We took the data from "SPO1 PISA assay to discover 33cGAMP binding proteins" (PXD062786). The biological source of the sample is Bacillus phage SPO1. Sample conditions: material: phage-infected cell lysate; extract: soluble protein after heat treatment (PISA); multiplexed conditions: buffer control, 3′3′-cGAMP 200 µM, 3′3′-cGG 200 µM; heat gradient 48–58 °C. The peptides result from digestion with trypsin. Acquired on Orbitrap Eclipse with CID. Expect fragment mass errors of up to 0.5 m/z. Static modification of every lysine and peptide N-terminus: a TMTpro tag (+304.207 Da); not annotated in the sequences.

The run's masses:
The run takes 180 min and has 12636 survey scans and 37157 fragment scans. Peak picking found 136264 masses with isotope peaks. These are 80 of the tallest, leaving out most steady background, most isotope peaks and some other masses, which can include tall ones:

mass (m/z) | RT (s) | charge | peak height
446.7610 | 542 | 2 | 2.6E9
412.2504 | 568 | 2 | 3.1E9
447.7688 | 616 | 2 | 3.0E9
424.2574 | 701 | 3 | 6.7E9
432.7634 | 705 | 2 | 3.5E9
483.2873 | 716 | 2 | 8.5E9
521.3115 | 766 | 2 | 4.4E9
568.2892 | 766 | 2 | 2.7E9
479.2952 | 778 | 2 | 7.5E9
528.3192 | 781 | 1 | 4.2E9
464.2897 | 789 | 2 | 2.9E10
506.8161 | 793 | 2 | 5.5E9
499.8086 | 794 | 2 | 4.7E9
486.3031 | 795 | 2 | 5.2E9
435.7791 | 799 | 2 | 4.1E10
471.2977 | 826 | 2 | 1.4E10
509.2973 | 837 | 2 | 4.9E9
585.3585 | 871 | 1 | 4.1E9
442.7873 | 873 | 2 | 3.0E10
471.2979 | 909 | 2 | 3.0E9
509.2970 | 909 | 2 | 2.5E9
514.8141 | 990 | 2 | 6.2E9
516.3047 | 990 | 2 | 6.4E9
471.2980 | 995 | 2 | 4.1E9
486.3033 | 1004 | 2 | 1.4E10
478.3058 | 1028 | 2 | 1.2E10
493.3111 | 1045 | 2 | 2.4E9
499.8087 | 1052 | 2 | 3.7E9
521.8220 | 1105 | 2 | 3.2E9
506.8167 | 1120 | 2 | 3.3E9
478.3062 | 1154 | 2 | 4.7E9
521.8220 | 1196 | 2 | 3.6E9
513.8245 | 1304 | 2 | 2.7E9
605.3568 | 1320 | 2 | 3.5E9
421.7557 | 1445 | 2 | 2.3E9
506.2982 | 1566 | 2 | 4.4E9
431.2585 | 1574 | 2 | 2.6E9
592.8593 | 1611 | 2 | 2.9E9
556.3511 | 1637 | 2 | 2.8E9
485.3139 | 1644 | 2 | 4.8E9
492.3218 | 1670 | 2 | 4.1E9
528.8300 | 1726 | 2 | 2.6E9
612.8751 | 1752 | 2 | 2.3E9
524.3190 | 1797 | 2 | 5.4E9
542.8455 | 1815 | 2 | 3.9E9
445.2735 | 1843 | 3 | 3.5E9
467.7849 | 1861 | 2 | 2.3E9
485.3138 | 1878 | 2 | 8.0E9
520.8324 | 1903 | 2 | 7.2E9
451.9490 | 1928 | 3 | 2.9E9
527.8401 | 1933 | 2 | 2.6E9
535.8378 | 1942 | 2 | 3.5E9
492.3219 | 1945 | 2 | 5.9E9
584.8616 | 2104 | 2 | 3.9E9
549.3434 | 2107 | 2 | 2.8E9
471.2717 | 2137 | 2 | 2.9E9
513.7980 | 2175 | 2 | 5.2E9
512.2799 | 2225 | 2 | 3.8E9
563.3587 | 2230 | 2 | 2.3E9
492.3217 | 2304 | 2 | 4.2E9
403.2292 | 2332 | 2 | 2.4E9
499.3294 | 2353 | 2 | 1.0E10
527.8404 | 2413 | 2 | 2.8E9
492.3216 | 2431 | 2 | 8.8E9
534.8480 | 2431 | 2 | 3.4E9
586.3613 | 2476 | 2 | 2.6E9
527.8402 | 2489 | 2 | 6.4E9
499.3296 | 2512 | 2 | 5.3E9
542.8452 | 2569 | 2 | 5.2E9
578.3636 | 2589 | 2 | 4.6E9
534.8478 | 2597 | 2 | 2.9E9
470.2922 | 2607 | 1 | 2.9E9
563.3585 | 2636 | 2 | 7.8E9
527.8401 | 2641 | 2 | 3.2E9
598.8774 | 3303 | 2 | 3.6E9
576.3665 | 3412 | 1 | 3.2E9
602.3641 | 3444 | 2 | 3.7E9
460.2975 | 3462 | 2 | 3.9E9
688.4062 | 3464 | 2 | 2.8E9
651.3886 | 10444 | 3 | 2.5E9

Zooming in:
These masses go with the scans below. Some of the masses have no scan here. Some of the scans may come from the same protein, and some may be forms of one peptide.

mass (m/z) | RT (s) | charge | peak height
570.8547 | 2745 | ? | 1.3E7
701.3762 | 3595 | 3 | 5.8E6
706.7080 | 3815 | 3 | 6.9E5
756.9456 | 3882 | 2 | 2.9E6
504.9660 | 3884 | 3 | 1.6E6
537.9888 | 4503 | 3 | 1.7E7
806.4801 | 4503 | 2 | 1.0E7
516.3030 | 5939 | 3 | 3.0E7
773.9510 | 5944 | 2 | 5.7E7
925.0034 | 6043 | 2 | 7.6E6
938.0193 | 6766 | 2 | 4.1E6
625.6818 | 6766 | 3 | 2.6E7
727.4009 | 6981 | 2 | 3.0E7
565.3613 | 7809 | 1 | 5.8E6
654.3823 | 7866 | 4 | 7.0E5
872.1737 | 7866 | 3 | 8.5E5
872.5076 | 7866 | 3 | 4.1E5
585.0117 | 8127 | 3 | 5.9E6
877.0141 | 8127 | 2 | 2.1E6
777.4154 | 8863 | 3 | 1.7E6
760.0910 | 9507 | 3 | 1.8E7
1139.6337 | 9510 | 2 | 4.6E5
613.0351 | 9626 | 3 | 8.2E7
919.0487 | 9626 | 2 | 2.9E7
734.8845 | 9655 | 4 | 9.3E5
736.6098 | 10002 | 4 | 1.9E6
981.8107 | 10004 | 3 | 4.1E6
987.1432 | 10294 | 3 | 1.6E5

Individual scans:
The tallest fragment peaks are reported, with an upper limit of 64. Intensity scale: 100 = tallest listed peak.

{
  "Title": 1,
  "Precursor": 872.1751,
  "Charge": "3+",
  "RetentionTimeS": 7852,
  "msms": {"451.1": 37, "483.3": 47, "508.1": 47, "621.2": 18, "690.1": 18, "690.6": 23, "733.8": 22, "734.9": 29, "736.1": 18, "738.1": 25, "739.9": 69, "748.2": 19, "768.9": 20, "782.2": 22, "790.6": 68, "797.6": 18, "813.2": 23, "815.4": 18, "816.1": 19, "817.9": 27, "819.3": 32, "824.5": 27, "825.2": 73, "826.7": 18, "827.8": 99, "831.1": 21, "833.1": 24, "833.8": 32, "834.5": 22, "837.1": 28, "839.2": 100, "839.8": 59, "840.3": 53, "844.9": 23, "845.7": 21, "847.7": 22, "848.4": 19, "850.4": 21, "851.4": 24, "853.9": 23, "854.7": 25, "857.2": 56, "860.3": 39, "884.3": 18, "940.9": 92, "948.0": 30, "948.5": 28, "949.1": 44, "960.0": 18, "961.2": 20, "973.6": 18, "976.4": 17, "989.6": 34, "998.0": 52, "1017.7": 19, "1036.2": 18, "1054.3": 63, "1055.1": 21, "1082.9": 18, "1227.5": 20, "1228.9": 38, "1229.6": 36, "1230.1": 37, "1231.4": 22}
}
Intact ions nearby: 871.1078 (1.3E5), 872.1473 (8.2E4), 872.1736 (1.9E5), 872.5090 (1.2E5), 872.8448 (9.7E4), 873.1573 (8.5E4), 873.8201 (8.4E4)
Fragment assignments: 451.1: y1 | 851.4: y5 | 948.5: y6 | 483.3: b3²⁺ | 690.6: b7²⁺ | 739.9: b8²⁺ | 790.6: b9²⁺ | 1082.9: b15²⁺ | 973.6: b13-H2O²⁺ | 825.2: y13²⁺ or b10-H2O²⁺
Proposed sequence: KIDGVEEVTSPLSAEK (highly likely, 95%)

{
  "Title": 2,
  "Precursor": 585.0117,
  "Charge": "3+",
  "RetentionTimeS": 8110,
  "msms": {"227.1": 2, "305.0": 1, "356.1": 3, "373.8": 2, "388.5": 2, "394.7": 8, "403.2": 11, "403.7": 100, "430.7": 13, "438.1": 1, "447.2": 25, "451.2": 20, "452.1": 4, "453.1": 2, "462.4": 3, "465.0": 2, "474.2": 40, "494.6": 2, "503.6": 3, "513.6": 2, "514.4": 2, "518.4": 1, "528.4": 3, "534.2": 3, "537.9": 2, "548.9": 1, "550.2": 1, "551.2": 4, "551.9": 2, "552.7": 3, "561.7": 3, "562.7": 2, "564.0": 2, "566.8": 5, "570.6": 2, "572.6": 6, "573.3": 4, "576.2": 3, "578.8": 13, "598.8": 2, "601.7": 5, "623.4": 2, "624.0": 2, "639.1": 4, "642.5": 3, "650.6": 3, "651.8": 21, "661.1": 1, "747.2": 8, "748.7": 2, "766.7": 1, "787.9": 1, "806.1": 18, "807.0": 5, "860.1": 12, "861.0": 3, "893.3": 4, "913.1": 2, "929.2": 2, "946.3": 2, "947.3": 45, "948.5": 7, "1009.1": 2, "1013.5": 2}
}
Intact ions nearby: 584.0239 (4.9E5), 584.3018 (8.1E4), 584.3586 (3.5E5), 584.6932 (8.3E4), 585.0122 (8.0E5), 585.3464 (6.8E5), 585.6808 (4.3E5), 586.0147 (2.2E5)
Fragment assignments: 451.2: y1 | 806.1: y4 | 403.7: y4²⁺ | 893.3: y5 | 447.2: y5²⁺ | 503.6: y6²⁺ | 747.2: b4 | 860.1: b5 | 430.7: b5²⁺ | 947.3: b6 | 474.2: b6²⁺ | 651.8: b9²⁺ | 452.1: y1+i | 807.0: y4+i | 861.0: b5+i | 948.5: b6+i
Proposed sequence: SLELLSPEEK (highly likely, 90%)

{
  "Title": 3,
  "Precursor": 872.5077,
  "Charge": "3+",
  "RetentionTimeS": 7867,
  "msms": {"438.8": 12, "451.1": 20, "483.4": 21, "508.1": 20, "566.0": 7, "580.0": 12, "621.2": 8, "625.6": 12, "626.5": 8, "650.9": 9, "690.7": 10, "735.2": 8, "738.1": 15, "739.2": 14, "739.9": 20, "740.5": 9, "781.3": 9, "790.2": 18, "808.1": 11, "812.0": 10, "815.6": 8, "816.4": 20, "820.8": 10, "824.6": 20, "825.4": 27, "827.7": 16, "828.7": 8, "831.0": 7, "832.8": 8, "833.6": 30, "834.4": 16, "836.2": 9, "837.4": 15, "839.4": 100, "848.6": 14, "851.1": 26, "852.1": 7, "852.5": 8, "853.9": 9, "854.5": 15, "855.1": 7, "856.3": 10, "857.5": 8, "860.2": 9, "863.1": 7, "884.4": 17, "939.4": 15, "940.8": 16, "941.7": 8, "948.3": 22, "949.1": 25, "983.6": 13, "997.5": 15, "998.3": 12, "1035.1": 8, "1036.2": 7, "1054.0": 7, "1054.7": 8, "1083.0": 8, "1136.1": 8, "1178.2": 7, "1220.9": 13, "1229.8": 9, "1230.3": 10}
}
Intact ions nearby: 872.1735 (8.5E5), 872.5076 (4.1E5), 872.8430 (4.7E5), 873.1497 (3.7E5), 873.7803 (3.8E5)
Fragment assignments: 451.1: y1 | 580.0: y2 | 650.9: y3 | 738.1: y4 | 851.1: y5 | 948.3: y6 | 625.6: b6²⁺ | 739.9: b8²⁺ | 790.2: b9²⁺ | 939.4: y15²⁺ or b12²⁺ | 852.1: y5+i
Proposed sequence: KIDGVEEVTSPLSAEK at M+1 (highly likely, 95%)

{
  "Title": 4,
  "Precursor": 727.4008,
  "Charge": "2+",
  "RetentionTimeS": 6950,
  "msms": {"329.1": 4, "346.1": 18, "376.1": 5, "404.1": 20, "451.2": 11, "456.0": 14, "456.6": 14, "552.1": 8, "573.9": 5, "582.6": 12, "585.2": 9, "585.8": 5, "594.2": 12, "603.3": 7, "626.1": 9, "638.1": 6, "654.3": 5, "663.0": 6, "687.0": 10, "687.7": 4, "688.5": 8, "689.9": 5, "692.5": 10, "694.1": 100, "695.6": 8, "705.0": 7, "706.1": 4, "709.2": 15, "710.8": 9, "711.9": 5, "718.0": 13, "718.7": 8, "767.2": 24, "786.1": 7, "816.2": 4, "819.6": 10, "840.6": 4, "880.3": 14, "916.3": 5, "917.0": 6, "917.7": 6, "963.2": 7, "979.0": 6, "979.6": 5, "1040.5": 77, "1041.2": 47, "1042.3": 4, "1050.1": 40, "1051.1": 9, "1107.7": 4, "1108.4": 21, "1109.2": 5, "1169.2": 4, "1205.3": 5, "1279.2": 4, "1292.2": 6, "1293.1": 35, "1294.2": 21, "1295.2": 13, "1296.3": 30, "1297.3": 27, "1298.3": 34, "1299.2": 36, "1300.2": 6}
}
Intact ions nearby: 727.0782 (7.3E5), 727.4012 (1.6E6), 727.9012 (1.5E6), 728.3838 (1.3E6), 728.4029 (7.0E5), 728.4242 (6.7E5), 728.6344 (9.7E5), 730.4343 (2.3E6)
Fragment assignments: 346.1: y3 | 687.0: y6 | 816.2: y7 | 963.2: y8 | 1050.1: y9 | 404.1: b1 | 638.1: b3 | 767.2: b4 | 880.3: b5 | 1108.4: b7 | 376.1: a1 | 718.0: precursor-H2O²⁺ | 1051.1: y9+i | 1109.2: b7+i
Proposed sequence: VSFEIVEGNR (almost certain, 99%)

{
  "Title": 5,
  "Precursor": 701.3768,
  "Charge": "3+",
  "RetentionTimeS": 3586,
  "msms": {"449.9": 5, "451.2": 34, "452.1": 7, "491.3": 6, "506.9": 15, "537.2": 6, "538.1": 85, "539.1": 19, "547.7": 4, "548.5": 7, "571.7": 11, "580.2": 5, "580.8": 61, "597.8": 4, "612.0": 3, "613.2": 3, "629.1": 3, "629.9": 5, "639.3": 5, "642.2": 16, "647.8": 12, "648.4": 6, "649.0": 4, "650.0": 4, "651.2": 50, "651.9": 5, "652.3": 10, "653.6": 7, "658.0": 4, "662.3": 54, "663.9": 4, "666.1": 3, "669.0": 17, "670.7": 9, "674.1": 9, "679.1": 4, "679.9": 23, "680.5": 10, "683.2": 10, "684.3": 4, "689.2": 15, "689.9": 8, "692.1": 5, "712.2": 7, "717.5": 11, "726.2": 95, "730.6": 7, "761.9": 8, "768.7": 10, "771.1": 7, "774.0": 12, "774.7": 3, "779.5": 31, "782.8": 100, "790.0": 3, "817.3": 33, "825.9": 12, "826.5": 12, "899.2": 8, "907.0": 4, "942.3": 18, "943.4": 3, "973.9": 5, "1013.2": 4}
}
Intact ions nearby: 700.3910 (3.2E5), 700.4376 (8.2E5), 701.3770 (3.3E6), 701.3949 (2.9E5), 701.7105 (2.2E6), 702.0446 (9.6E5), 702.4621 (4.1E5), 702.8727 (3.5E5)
Fragment assignments: 451.2: y1 | 538.1: y2 | 651.2: y3 | 779.5: y4 | 942.3: y5 | 642.2: b3 | 899.2: b5 | 506.9: b6²⁺ | 580.8: b7²⁺ | 662.3: b8²⁺ | 726.2: b9²⁺ | 782.8: b10²⁺ | 826.5: b11²⁺ | 571.7: b7-H2O²⁺ | 817.3: b11-H2O²⁺ | 452.1: y1+i | 539.1: y2+i | 943.4: y5+i
Proposed sequence: HTVEQNM(ox)YQLSK (almost certain, 99%)

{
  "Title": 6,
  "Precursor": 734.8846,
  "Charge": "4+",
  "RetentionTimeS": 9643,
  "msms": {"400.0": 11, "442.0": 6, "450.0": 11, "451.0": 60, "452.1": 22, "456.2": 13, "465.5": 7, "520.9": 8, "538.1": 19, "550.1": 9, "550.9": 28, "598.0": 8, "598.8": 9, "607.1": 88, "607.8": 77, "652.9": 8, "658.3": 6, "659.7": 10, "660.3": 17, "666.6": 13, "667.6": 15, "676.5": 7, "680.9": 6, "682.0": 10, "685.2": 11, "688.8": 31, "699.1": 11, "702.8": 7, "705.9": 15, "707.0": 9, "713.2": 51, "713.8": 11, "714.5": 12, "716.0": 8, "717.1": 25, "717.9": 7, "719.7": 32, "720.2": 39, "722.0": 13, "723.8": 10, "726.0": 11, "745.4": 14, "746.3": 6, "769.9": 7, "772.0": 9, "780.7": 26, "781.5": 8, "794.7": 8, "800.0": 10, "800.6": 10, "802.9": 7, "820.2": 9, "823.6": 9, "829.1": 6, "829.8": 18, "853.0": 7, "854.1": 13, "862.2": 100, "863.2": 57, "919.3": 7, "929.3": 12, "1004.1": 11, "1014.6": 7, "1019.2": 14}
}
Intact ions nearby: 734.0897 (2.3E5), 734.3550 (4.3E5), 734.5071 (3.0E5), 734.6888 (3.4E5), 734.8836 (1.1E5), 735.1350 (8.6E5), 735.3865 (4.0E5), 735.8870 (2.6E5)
Fragment assignments: 451.0: y1 | 538.1: y2 | 685.2: y3 | 400.0: y4²⁺ | 666.6: y9²⁺ | 780.7: y11²⁺ | 862.2: y12²⁺ | 660.3: b3 | 929.3: b6 | 688.8: b10²⁺ | 745.4: b11²⁺ | 802.9: b12²⁺ | 1019.2: b16²⁺ | 452.1: y1+i
Proposed sequence: LIEPTAGNIYIDGDM(ox)ITNM(ox)SK (almost certain, 99%)

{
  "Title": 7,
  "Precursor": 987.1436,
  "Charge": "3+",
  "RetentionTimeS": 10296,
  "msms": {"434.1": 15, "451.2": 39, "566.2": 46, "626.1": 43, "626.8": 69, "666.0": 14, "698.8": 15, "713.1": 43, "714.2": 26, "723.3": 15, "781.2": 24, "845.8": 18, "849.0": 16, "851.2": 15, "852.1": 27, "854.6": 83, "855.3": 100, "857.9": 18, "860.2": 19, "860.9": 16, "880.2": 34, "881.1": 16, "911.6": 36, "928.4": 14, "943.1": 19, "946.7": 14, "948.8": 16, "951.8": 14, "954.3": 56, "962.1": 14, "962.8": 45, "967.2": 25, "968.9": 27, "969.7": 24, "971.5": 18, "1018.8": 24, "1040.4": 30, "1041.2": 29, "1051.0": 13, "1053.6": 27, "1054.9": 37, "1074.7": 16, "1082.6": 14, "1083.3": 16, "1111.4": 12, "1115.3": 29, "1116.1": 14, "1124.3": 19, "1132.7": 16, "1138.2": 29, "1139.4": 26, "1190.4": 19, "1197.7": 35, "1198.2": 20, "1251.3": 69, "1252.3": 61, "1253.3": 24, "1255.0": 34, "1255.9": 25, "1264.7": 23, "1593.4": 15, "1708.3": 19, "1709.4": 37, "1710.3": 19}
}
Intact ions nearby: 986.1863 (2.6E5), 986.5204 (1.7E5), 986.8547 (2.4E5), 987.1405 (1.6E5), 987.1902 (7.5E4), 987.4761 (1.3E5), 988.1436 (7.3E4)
Fragment assignments: 451.2: y1 | 566.2: y2 | 713.1: y3 | 860.2: y4 | 855.3: y11²⁺ | 911.6: y12²⁺ | 1040.4: y15²⁺ | 1190.4: y18²⁺ | 781.2: b4 | 880.2: b5 | 967.2: b6 | 1138.2: b8 | 1251.3: b9 | 860.9: b13²⁺ | 1124.3: b17²⁺ | 1197.7: b18²⁺ | 1255.0: b19²⁺ | 845.8: y11-H2O²⁺ | 723.3: b11-H2O²⁺ | 434.1: b1 or y1-NH3 | 714.2: y3+i | 881.1: b5+i | 1139.4: b8+i | 1252.3: b9+i
Proposed sequence: EFAEVSGNLPDEQEM(diox)SFFDK (highly likely, 85%)

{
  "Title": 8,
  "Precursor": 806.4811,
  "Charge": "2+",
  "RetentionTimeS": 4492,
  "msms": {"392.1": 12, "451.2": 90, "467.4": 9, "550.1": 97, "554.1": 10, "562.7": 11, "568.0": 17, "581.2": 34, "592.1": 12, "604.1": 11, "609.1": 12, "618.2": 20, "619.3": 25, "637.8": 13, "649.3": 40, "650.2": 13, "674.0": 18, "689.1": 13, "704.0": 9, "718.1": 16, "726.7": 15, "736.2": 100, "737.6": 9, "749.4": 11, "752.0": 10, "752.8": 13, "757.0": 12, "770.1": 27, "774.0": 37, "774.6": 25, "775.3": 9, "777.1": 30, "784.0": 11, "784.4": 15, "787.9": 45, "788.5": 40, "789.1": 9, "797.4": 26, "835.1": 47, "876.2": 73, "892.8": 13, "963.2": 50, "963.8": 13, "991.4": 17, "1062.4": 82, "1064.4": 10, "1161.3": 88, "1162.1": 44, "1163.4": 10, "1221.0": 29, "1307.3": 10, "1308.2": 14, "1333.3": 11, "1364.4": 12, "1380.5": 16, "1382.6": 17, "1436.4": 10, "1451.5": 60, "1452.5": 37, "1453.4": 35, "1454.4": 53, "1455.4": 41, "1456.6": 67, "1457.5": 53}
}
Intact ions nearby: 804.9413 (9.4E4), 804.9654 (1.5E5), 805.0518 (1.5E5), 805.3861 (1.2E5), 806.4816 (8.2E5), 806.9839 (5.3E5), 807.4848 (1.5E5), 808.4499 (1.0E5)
Fragment assignments: 451.2: y1 | 649.3: y3 | 777.1: y4 | 876.2: y5 | 991.4: y6 | 1062.4: y7 | 392.1: b1 | 736.2: b5 | 835.1: b6 | 963.2: b7 | 1161.3: b9 | 718.1: b5-H2O | 550.1: y2 or b3 | 797.4: precursor-H2O²⁺ | 650.2: y3+i | 1162.1: b9+i
Proposed sequence: SGTADVQVVK (almost certain, 99%)
From: Gp12.2 (12.2, B6V2Q0)

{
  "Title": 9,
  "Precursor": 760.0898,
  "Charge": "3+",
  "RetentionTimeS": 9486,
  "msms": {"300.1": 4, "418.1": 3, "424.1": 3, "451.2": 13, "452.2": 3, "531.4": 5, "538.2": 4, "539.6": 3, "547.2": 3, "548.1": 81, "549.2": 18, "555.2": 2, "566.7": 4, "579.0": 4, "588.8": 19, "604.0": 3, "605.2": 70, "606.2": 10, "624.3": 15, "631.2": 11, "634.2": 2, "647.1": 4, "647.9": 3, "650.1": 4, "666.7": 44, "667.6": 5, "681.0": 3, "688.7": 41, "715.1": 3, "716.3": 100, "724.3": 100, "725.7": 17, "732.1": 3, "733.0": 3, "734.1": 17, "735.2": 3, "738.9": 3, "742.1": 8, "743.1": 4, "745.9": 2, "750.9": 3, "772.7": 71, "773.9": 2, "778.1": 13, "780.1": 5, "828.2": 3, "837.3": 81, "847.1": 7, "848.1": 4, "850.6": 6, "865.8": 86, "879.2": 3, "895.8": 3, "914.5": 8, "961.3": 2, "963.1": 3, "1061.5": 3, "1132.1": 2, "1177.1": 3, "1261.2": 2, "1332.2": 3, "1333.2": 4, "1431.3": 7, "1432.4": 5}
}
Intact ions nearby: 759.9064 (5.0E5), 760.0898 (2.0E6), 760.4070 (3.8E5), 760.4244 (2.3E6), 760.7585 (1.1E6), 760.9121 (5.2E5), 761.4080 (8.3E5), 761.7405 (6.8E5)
Fragment assignments: 451.2: y1 | 548.1: y2 | 605.2: y3 | 734.1: y4 | 424.1: y5²⁺ | 750.9: y12²⁺ | 418.1: b1 | 778.1: b4 | 1061.5: b7 | 566.7: b8²⁺ | 631.2: b9²⁺ | 666.7: b10²⁺ | 716.3: b11²⁺ | 772.7: b12²⁺ | 837.3: b13²⁺ | 865.8: b14²⁺ | 914.5: b15²⁺ | 828.2: b13-H2O²⁺ | 742.1: y12-H2O²⁺ or y12-NH3²⁺ | 452.2: y1+i | 549.2: y2+i | 606.2: y3+i | 735.2: y4+i
Proposed sequence: LNM(ox)VPDAAEAVIEGPK (almost certain, 99%)

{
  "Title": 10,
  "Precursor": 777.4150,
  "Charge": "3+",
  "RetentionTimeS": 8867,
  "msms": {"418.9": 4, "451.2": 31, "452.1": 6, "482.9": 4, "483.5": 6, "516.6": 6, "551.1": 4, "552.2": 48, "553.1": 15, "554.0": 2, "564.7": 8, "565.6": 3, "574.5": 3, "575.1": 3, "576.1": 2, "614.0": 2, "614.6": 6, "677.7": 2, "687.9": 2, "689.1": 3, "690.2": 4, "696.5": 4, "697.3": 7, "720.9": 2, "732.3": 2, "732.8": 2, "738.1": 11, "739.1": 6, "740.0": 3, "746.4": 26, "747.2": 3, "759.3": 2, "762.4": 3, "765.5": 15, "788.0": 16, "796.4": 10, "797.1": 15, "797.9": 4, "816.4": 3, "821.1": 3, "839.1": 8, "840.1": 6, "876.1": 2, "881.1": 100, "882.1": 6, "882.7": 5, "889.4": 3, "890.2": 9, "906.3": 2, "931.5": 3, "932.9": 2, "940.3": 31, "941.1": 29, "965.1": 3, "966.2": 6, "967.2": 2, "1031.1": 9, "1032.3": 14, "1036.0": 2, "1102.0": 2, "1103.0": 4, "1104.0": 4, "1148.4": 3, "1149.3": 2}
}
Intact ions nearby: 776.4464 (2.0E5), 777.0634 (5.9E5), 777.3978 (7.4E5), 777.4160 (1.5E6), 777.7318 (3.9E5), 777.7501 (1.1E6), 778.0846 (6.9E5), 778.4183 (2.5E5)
Fragment assignments: 451.2: y1 | 552.2: y2 | 738.1: y3 | 906.3: b6 | 1148.4: b8 | 746.4: b11²⁺ | 797.1: b12²⁺ | 890.2: b13²⁺ | 940.3: b14²⁺ | 788.0: b12-H2O²⁺ | 881.1: b13-H2O²⁺ | 452.1: y1+i | 553.1: y2+i | 739.1: y3+i | 1149.3: b8+i
Proposed sequence: SSAQLDEIDEVTWTK (highly likely, 85%)
From: Gp12.2 (12.2, B6V2Q0)

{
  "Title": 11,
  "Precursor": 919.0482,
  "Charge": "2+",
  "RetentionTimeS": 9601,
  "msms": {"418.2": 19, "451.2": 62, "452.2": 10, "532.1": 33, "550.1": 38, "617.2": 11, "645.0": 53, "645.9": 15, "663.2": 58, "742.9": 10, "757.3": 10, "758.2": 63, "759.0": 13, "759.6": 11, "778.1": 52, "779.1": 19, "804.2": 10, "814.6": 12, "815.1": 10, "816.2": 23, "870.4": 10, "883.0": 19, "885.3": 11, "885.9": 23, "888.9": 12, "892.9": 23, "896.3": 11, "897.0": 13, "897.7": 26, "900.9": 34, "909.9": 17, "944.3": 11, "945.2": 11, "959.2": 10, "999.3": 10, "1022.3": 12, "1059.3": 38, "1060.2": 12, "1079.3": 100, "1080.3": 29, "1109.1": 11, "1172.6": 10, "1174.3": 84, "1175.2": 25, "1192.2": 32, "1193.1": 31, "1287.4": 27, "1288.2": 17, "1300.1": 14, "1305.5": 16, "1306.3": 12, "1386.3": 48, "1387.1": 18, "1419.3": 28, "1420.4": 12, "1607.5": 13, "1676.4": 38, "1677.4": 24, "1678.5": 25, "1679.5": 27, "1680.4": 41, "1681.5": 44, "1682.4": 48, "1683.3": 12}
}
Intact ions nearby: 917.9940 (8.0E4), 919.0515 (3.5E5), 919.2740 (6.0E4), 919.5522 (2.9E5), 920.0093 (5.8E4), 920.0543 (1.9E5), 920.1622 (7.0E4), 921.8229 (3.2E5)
Fragment assignments: 451.2: y1 | 550.1: y2 | 663.2: y3 | 778.1: y4 | 1022.3: y6 | 1079.3: y7 | 1192.2: y8 | 1305.5: y9 | 1419.3: y10 | 418.2: b1 | 532.1: b2 | 645.0: b3 | 758.2: b4 | 815.1: b5 | 944.3: b6 | 1059.3: b7 | 1174.3: b8 | 1287.4: b9 | 1386.3: b10 | 617.2: a3 | 909.9: precursor-H2O²⁺ | 452.2: y1+i | 645.9: b3+i | 759.0: b4+i | 779.1: y4+i | 1060.2: b7+i | 1080.3: y7+i | 1175.2: b8+i | 1306.3: y9+i | 1420.4: y10+i
Proposed sequence: LNIIGEDDIVK (almost certain, 99%)

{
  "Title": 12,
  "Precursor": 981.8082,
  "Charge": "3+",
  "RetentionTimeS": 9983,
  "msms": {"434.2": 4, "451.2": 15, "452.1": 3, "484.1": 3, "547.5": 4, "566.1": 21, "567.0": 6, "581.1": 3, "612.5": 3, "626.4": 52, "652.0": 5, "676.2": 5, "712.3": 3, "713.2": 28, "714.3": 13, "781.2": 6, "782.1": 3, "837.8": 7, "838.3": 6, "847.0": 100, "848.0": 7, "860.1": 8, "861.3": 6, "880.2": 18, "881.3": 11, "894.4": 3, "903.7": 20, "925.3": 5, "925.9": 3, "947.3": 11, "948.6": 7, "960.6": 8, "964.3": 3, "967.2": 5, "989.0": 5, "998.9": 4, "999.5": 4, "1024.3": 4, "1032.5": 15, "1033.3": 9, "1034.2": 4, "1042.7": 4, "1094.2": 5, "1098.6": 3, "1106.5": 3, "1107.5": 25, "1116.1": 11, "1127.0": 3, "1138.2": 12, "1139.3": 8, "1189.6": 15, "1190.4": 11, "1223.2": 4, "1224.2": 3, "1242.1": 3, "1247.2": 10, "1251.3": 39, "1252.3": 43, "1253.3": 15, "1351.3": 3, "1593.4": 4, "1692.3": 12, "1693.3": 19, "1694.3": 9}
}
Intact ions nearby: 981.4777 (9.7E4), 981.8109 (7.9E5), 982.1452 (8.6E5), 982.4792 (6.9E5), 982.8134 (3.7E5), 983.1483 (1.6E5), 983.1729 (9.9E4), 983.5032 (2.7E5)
Compared with scan 7, the neutral mass is about 16.01 Da lighter. The peaks in common include that scan's b5, b6, b8, b9, y1, y2, y3 and y4. Shifted by that mass, divided by the ion's charge: that scan's b17²⁺ to 1116.1, b18²⁺ to 1189.6, y11²⁺ to 847.0, y12²⁺ to 903.7, y15²⁺ to 1032.5.
Fragment assignments: 451.2: y1 | 566.1: y2 | 713.2: y3 | 860.1: y4 | 947.3: y5 | 1094.2: y6 | 547.5: y6²⁺ | 1223.2: y7 | 1351.3: y8 | 676.2: y8²⁺ | 847.0: y11²⁺ | 903.7: y12²⁺ | 989.0: y14²⁺ | 1032.5: y15²⁺ | 581.1: b2 | 652.0: b3 | 781.2: b4 | 880.2: b5 | 967.2: b6 | 1024.3: b7 | 1138.2: b8 | 1251.3: b9 | 626.4: b9²⁺ | 925.3: b14²⁺ | 998.9: b15²⁺ | 1116.1: b17²⁺ | 1189.6: b18²⁺ | 837.8: y11-H2O²⁺ | 452.1: y1+i | 567.0: y2+i | 714.3: y3+i | 782.1: b4+i | 881.3: b5+i | 1139.3: b8+i | 1224.2: y7+i
Proposed sequence: EFAEVSGNLPDEQEM(ox)SFFDK (almost certain, 99%)

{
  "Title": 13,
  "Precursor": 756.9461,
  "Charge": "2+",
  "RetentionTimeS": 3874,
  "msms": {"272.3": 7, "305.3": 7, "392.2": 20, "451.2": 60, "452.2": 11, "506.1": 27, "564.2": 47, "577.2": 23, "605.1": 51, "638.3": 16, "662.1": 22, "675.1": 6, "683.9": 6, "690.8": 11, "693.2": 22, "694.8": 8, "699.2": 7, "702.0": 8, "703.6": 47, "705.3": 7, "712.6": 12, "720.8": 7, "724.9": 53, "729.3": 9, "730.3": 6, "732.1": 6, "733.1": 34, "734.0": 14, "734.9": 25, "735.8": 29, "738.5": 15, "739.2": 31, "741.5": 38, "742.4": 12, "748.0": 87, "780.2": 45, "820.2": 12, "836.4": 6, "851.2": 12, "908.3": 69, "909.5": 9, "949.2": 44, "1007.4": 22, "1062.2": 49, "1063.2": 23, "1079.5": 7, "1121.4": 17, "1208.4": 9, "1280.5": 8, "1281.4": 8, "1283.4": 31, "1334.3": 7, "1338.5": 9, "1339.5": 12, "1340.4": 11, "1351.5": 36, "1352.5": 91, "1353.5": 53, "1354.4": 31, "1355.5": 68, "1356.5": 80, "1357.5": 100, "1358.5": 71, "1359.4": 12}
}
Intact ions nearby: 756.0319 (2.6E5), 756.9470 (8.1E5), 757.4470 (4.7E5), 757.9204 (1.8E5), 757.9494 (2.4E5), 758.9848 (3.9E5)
Fragment assignments: 451.2: y1 | 564.2: y2 | 693.2: y3 | 780.2: y4 | 851.2: y5 | 908.3: y6 | 1007.4: y7 | 1121.4: y8 | 392.2: b1 | 506.1: b2 | 605.1: b3 | 662.1: b4 | 733.1: b5 | 820.2: b6 | 949.2: b7 | 675.1: y3-H2O | 577.2: a3 | 705.3: a5 | 748.0: precursor-H2O²⁺ | 452.2: y1+i | 734.0: b5+i
Proposed sequence: SNVGASELK (almost certain, 99%)

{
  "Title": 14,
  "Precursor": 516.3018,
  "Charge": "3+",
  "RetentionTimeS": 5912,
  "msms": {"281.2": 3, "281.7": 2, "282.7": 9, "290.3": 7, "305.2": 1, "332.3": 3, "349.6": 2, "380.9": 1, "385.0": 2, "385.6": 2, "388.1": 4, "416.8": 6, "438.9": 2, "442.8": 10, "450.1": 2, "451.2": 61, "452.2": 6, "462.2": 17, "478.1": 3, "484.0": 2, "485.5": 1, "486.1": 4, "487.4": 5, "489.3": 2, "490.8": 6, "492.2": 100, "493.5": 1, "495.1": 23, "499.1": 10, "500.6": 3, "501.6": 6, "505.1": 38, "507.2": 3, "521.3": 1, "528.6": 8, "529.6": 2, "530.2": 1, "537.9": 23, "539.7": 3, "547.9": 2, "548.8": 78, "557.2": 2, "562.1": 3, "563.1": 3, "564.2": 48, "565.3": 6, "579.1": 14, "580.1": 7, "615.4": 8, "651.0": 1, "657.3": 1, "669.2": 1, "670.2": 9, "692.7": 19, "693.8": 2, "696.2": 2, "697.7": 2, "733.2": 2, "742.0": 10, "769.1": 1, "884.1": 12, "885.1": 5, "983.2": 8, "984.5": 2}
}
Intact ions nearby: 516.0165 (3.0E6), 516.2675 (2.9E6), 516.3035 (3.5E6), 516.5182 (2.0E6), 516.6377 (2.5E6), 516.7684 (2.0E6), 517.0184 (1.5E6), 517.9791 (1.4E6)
Fragment assignments: 451.2: y1 | 564.2: y2 | 282.7: y2²⁺ | 884.1: b5 | 442.8: b5²⁺ | 983.2: b6 | 492.2: b6²⁺ | 548.8: b7²⁺ | 539.7: b7-H2O²⁺ | 670.2: a3 | 452.2: y1+i | 565.3: y2+i | 885.1: b5+i
Proposed sequence: ETYADVIK (almost certain, 99%)

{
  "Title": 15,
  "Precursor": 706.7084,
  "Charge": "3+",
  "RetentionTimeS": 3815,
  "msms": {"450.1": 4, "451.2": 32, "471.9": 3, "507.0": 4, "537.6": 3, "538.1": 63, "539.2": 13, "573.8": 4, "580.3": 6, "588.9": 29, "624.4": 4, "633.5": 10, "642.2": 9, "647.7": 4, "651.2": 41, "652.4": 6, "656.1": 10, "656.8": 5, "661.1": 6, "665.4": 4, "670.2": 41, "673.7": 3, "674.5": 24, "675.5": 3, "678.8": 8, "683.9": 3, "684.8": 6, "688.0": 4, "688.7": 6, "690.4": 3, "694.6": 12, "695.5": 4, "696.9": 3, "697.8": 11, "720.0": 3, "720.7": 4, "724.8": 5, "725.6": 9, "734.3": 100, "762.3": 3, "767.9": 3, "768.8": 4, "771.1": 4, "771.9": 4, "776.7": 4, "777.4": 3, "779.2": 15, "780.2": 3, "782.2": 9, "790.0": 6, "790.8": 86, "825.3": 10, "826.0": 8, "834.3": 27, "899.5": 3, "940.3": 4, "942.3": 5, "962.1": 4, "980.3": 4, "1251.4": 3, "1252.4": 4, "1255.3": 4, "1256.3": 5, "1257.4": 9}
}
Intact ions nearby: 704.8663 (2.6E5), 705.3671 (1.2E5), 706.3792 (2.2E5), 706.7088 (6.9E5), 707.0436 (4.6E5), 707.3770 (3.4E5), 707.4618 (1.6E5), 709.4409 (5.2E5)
Against scan 5, the neutral mass is about 15.99 Da heavier. Shared peaks include scan 5's b3, b5, y1, y2, y3 and y5. Moved by the same mass, divided by the ion's charge: that scan's b7²⁺ to 588.9, b8²⁺ to 670.2, b9²⁺ to 734.3, b10²⁺ to 790.8, b11²⁺ to 834.3.
Fragment assignments: 451.2: y1 | 538.1: y2 | 651.2: y3 | 942.3: y5 | 674.5: y8²⁺ | 642.2: b3 | 899.5: b5 | 450.1: b5²⁺ | 588.9: b7²⁺ | 670.2: b8²⁺ | 734.3: b9²⁺ | 790.8: b10²⁺ | 834.3: b11²⁺ | 762.3: y4-NH3 | 825.3: b11-H2O²⁺ | 725.6: b9-NH3²⁺ or b9-H2O²⁺ | 779.2: y4 or y10-H2O²⁺ | 782.2: b10-NH3²⁺ or b10-H2O²⁺ | 539.2: y2+i | 652.4: y3+i
Proposed sequence: HTVEQNM(diox)YQLSK (highly likely, 90%)

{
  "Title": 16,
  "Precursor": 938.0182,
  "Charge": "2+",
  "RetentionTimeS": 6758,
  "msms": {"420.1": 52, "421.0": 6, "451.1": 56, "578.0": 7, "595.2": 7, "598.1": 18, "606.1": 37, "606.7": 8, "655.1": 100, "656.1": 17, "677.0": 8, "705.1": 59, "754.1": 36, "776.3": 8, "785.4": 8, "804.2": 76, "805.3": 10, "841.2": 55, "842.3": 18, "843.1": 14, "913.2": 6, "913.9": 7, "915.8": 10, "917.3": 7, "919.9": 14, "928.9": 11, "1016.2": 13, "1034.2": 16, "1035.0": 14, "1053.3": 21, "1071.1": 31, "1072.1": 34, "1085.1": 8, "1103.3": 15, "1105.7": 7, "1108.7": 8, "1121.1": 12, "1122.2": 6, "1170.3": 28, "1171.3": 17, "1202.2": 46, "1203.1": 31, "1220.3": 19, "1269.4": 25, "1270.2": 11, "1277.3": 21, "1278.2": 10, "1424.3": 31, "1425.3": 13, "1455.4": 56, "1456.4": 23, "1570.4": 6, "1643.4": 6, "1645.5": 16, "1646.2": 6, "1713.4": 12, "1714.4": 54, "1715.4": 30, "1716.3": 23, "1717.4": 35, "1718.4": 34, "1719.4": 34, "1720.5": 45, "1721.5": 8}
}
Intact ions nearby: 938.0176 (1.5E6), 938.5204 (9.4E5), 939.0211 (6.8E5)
Fragment assignments: 451.1: y1 | 598.1: y2 | 655.1: y3 | 754.1: y4 | 841.2: y5 | 1071.1: y7 | 1170.3: y8 | 1269.4: y9 | 1455.4: y11 | 420.1: b1 | 606.1: b3 | 705.1: b4 | 804.2: b5 | 1034.2: b7 | 1121.1: b8 | 1220.3: b9 | 1277.3: b10 | 1424.3: b11 | 1053.3: y7-H2O | 1016.2: b7-H2O | 1103.3: b8-H2O | 1202.2: b9-H2O | 578.0: a3 | 677.0: a4 | 776.3: a5 | 928.9: precursor-H2O²⁺ | 421.0: b1+i | 656.1: y3+i | 805.3: b5+i | 842.3: y5+i | 1122.2: b8+i | 1171.3: y8+i | 1203.1: b9-H2O+i | 1270.2: y9+i | 1278.2: b10+i | 1425.3: b11+i | 1456.4: y11+i
Proposed sequence: DGEVVETSVGFK (almost certain, 99%)

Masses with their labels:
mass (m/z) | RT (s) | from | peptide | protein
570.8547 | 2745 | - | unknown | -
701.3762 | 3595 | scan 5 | HTVEQNM(ox)YQLSK | -
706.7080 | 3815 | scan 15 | HTVEQNM(diox)YQLSK | -
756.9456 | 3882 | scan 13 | SNVGASELK | -
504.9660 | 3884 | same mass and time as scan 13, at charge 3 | SNVGASELK | -
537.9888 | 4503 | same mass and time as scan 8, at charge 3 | SGTADVQVVK | Gp12.2 (B6V2Q0)
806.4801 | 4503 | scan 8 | SGTADVQVVK | Gp12.2 (B6V2Q0)
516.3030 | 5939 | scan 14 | ETYADVIK | -
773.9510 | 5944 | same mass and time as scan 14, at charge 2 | ETYADVIK | -
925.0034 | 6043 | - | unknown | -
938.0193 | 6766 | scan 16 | DGEVVETSVGFK | -
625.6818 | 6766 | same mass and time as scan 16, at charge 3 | DGEVVETSVGFK | -
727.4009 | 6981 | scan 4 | VSFEIVEGNR | -
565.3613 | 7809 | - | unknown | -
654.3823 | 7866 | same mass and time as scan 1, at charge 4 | KIDGVEEVTSPLSAEK | -
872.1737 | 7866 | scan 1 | KIDGVEEVTSPLSAEK | -
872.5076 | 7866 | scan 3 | KIDGVEEVTSPLSAEK at M+1 | -
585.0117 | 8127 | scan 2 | SLELLSPEEK | -
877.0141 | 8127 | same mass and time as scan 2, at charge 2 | SLELLSPEEK | -
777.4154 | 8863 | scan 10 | SSAQLDEIDEVTWTK | Gp12.2 (B6V2Q0)
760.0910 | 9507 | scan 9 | LNM(ox)VPDAAEAVIEGPK | -
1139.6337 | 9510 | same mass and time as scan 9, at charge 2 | LNM(ox)VPDAAEAVIEGPK | -
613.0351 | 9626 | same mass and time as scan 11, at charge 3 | LNIIGEDDIVK | -
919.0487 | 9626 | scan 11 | LNIIGEDDIVK | -
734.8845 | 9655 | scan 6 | LIEPTAGNIYIDGDM(ox)ITNM(ox)SK | -
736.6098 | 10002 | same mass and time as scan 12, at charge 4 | EFAEVSGNLPDEQEM(ox)SFFDK | -
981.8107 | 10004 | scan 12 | EFAEVSGNLPDEQEM(ox)SFFDK | -
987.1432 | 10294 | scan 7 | EFAEVSGNLPDEQEM(diox)SFFDK | -

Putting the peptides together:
- Scans 8 and 10: 2 peptides of Gp12.2 (12.2, B6V2Q0). These scans cover residues 39-48 and 224-238 of its 351 residues.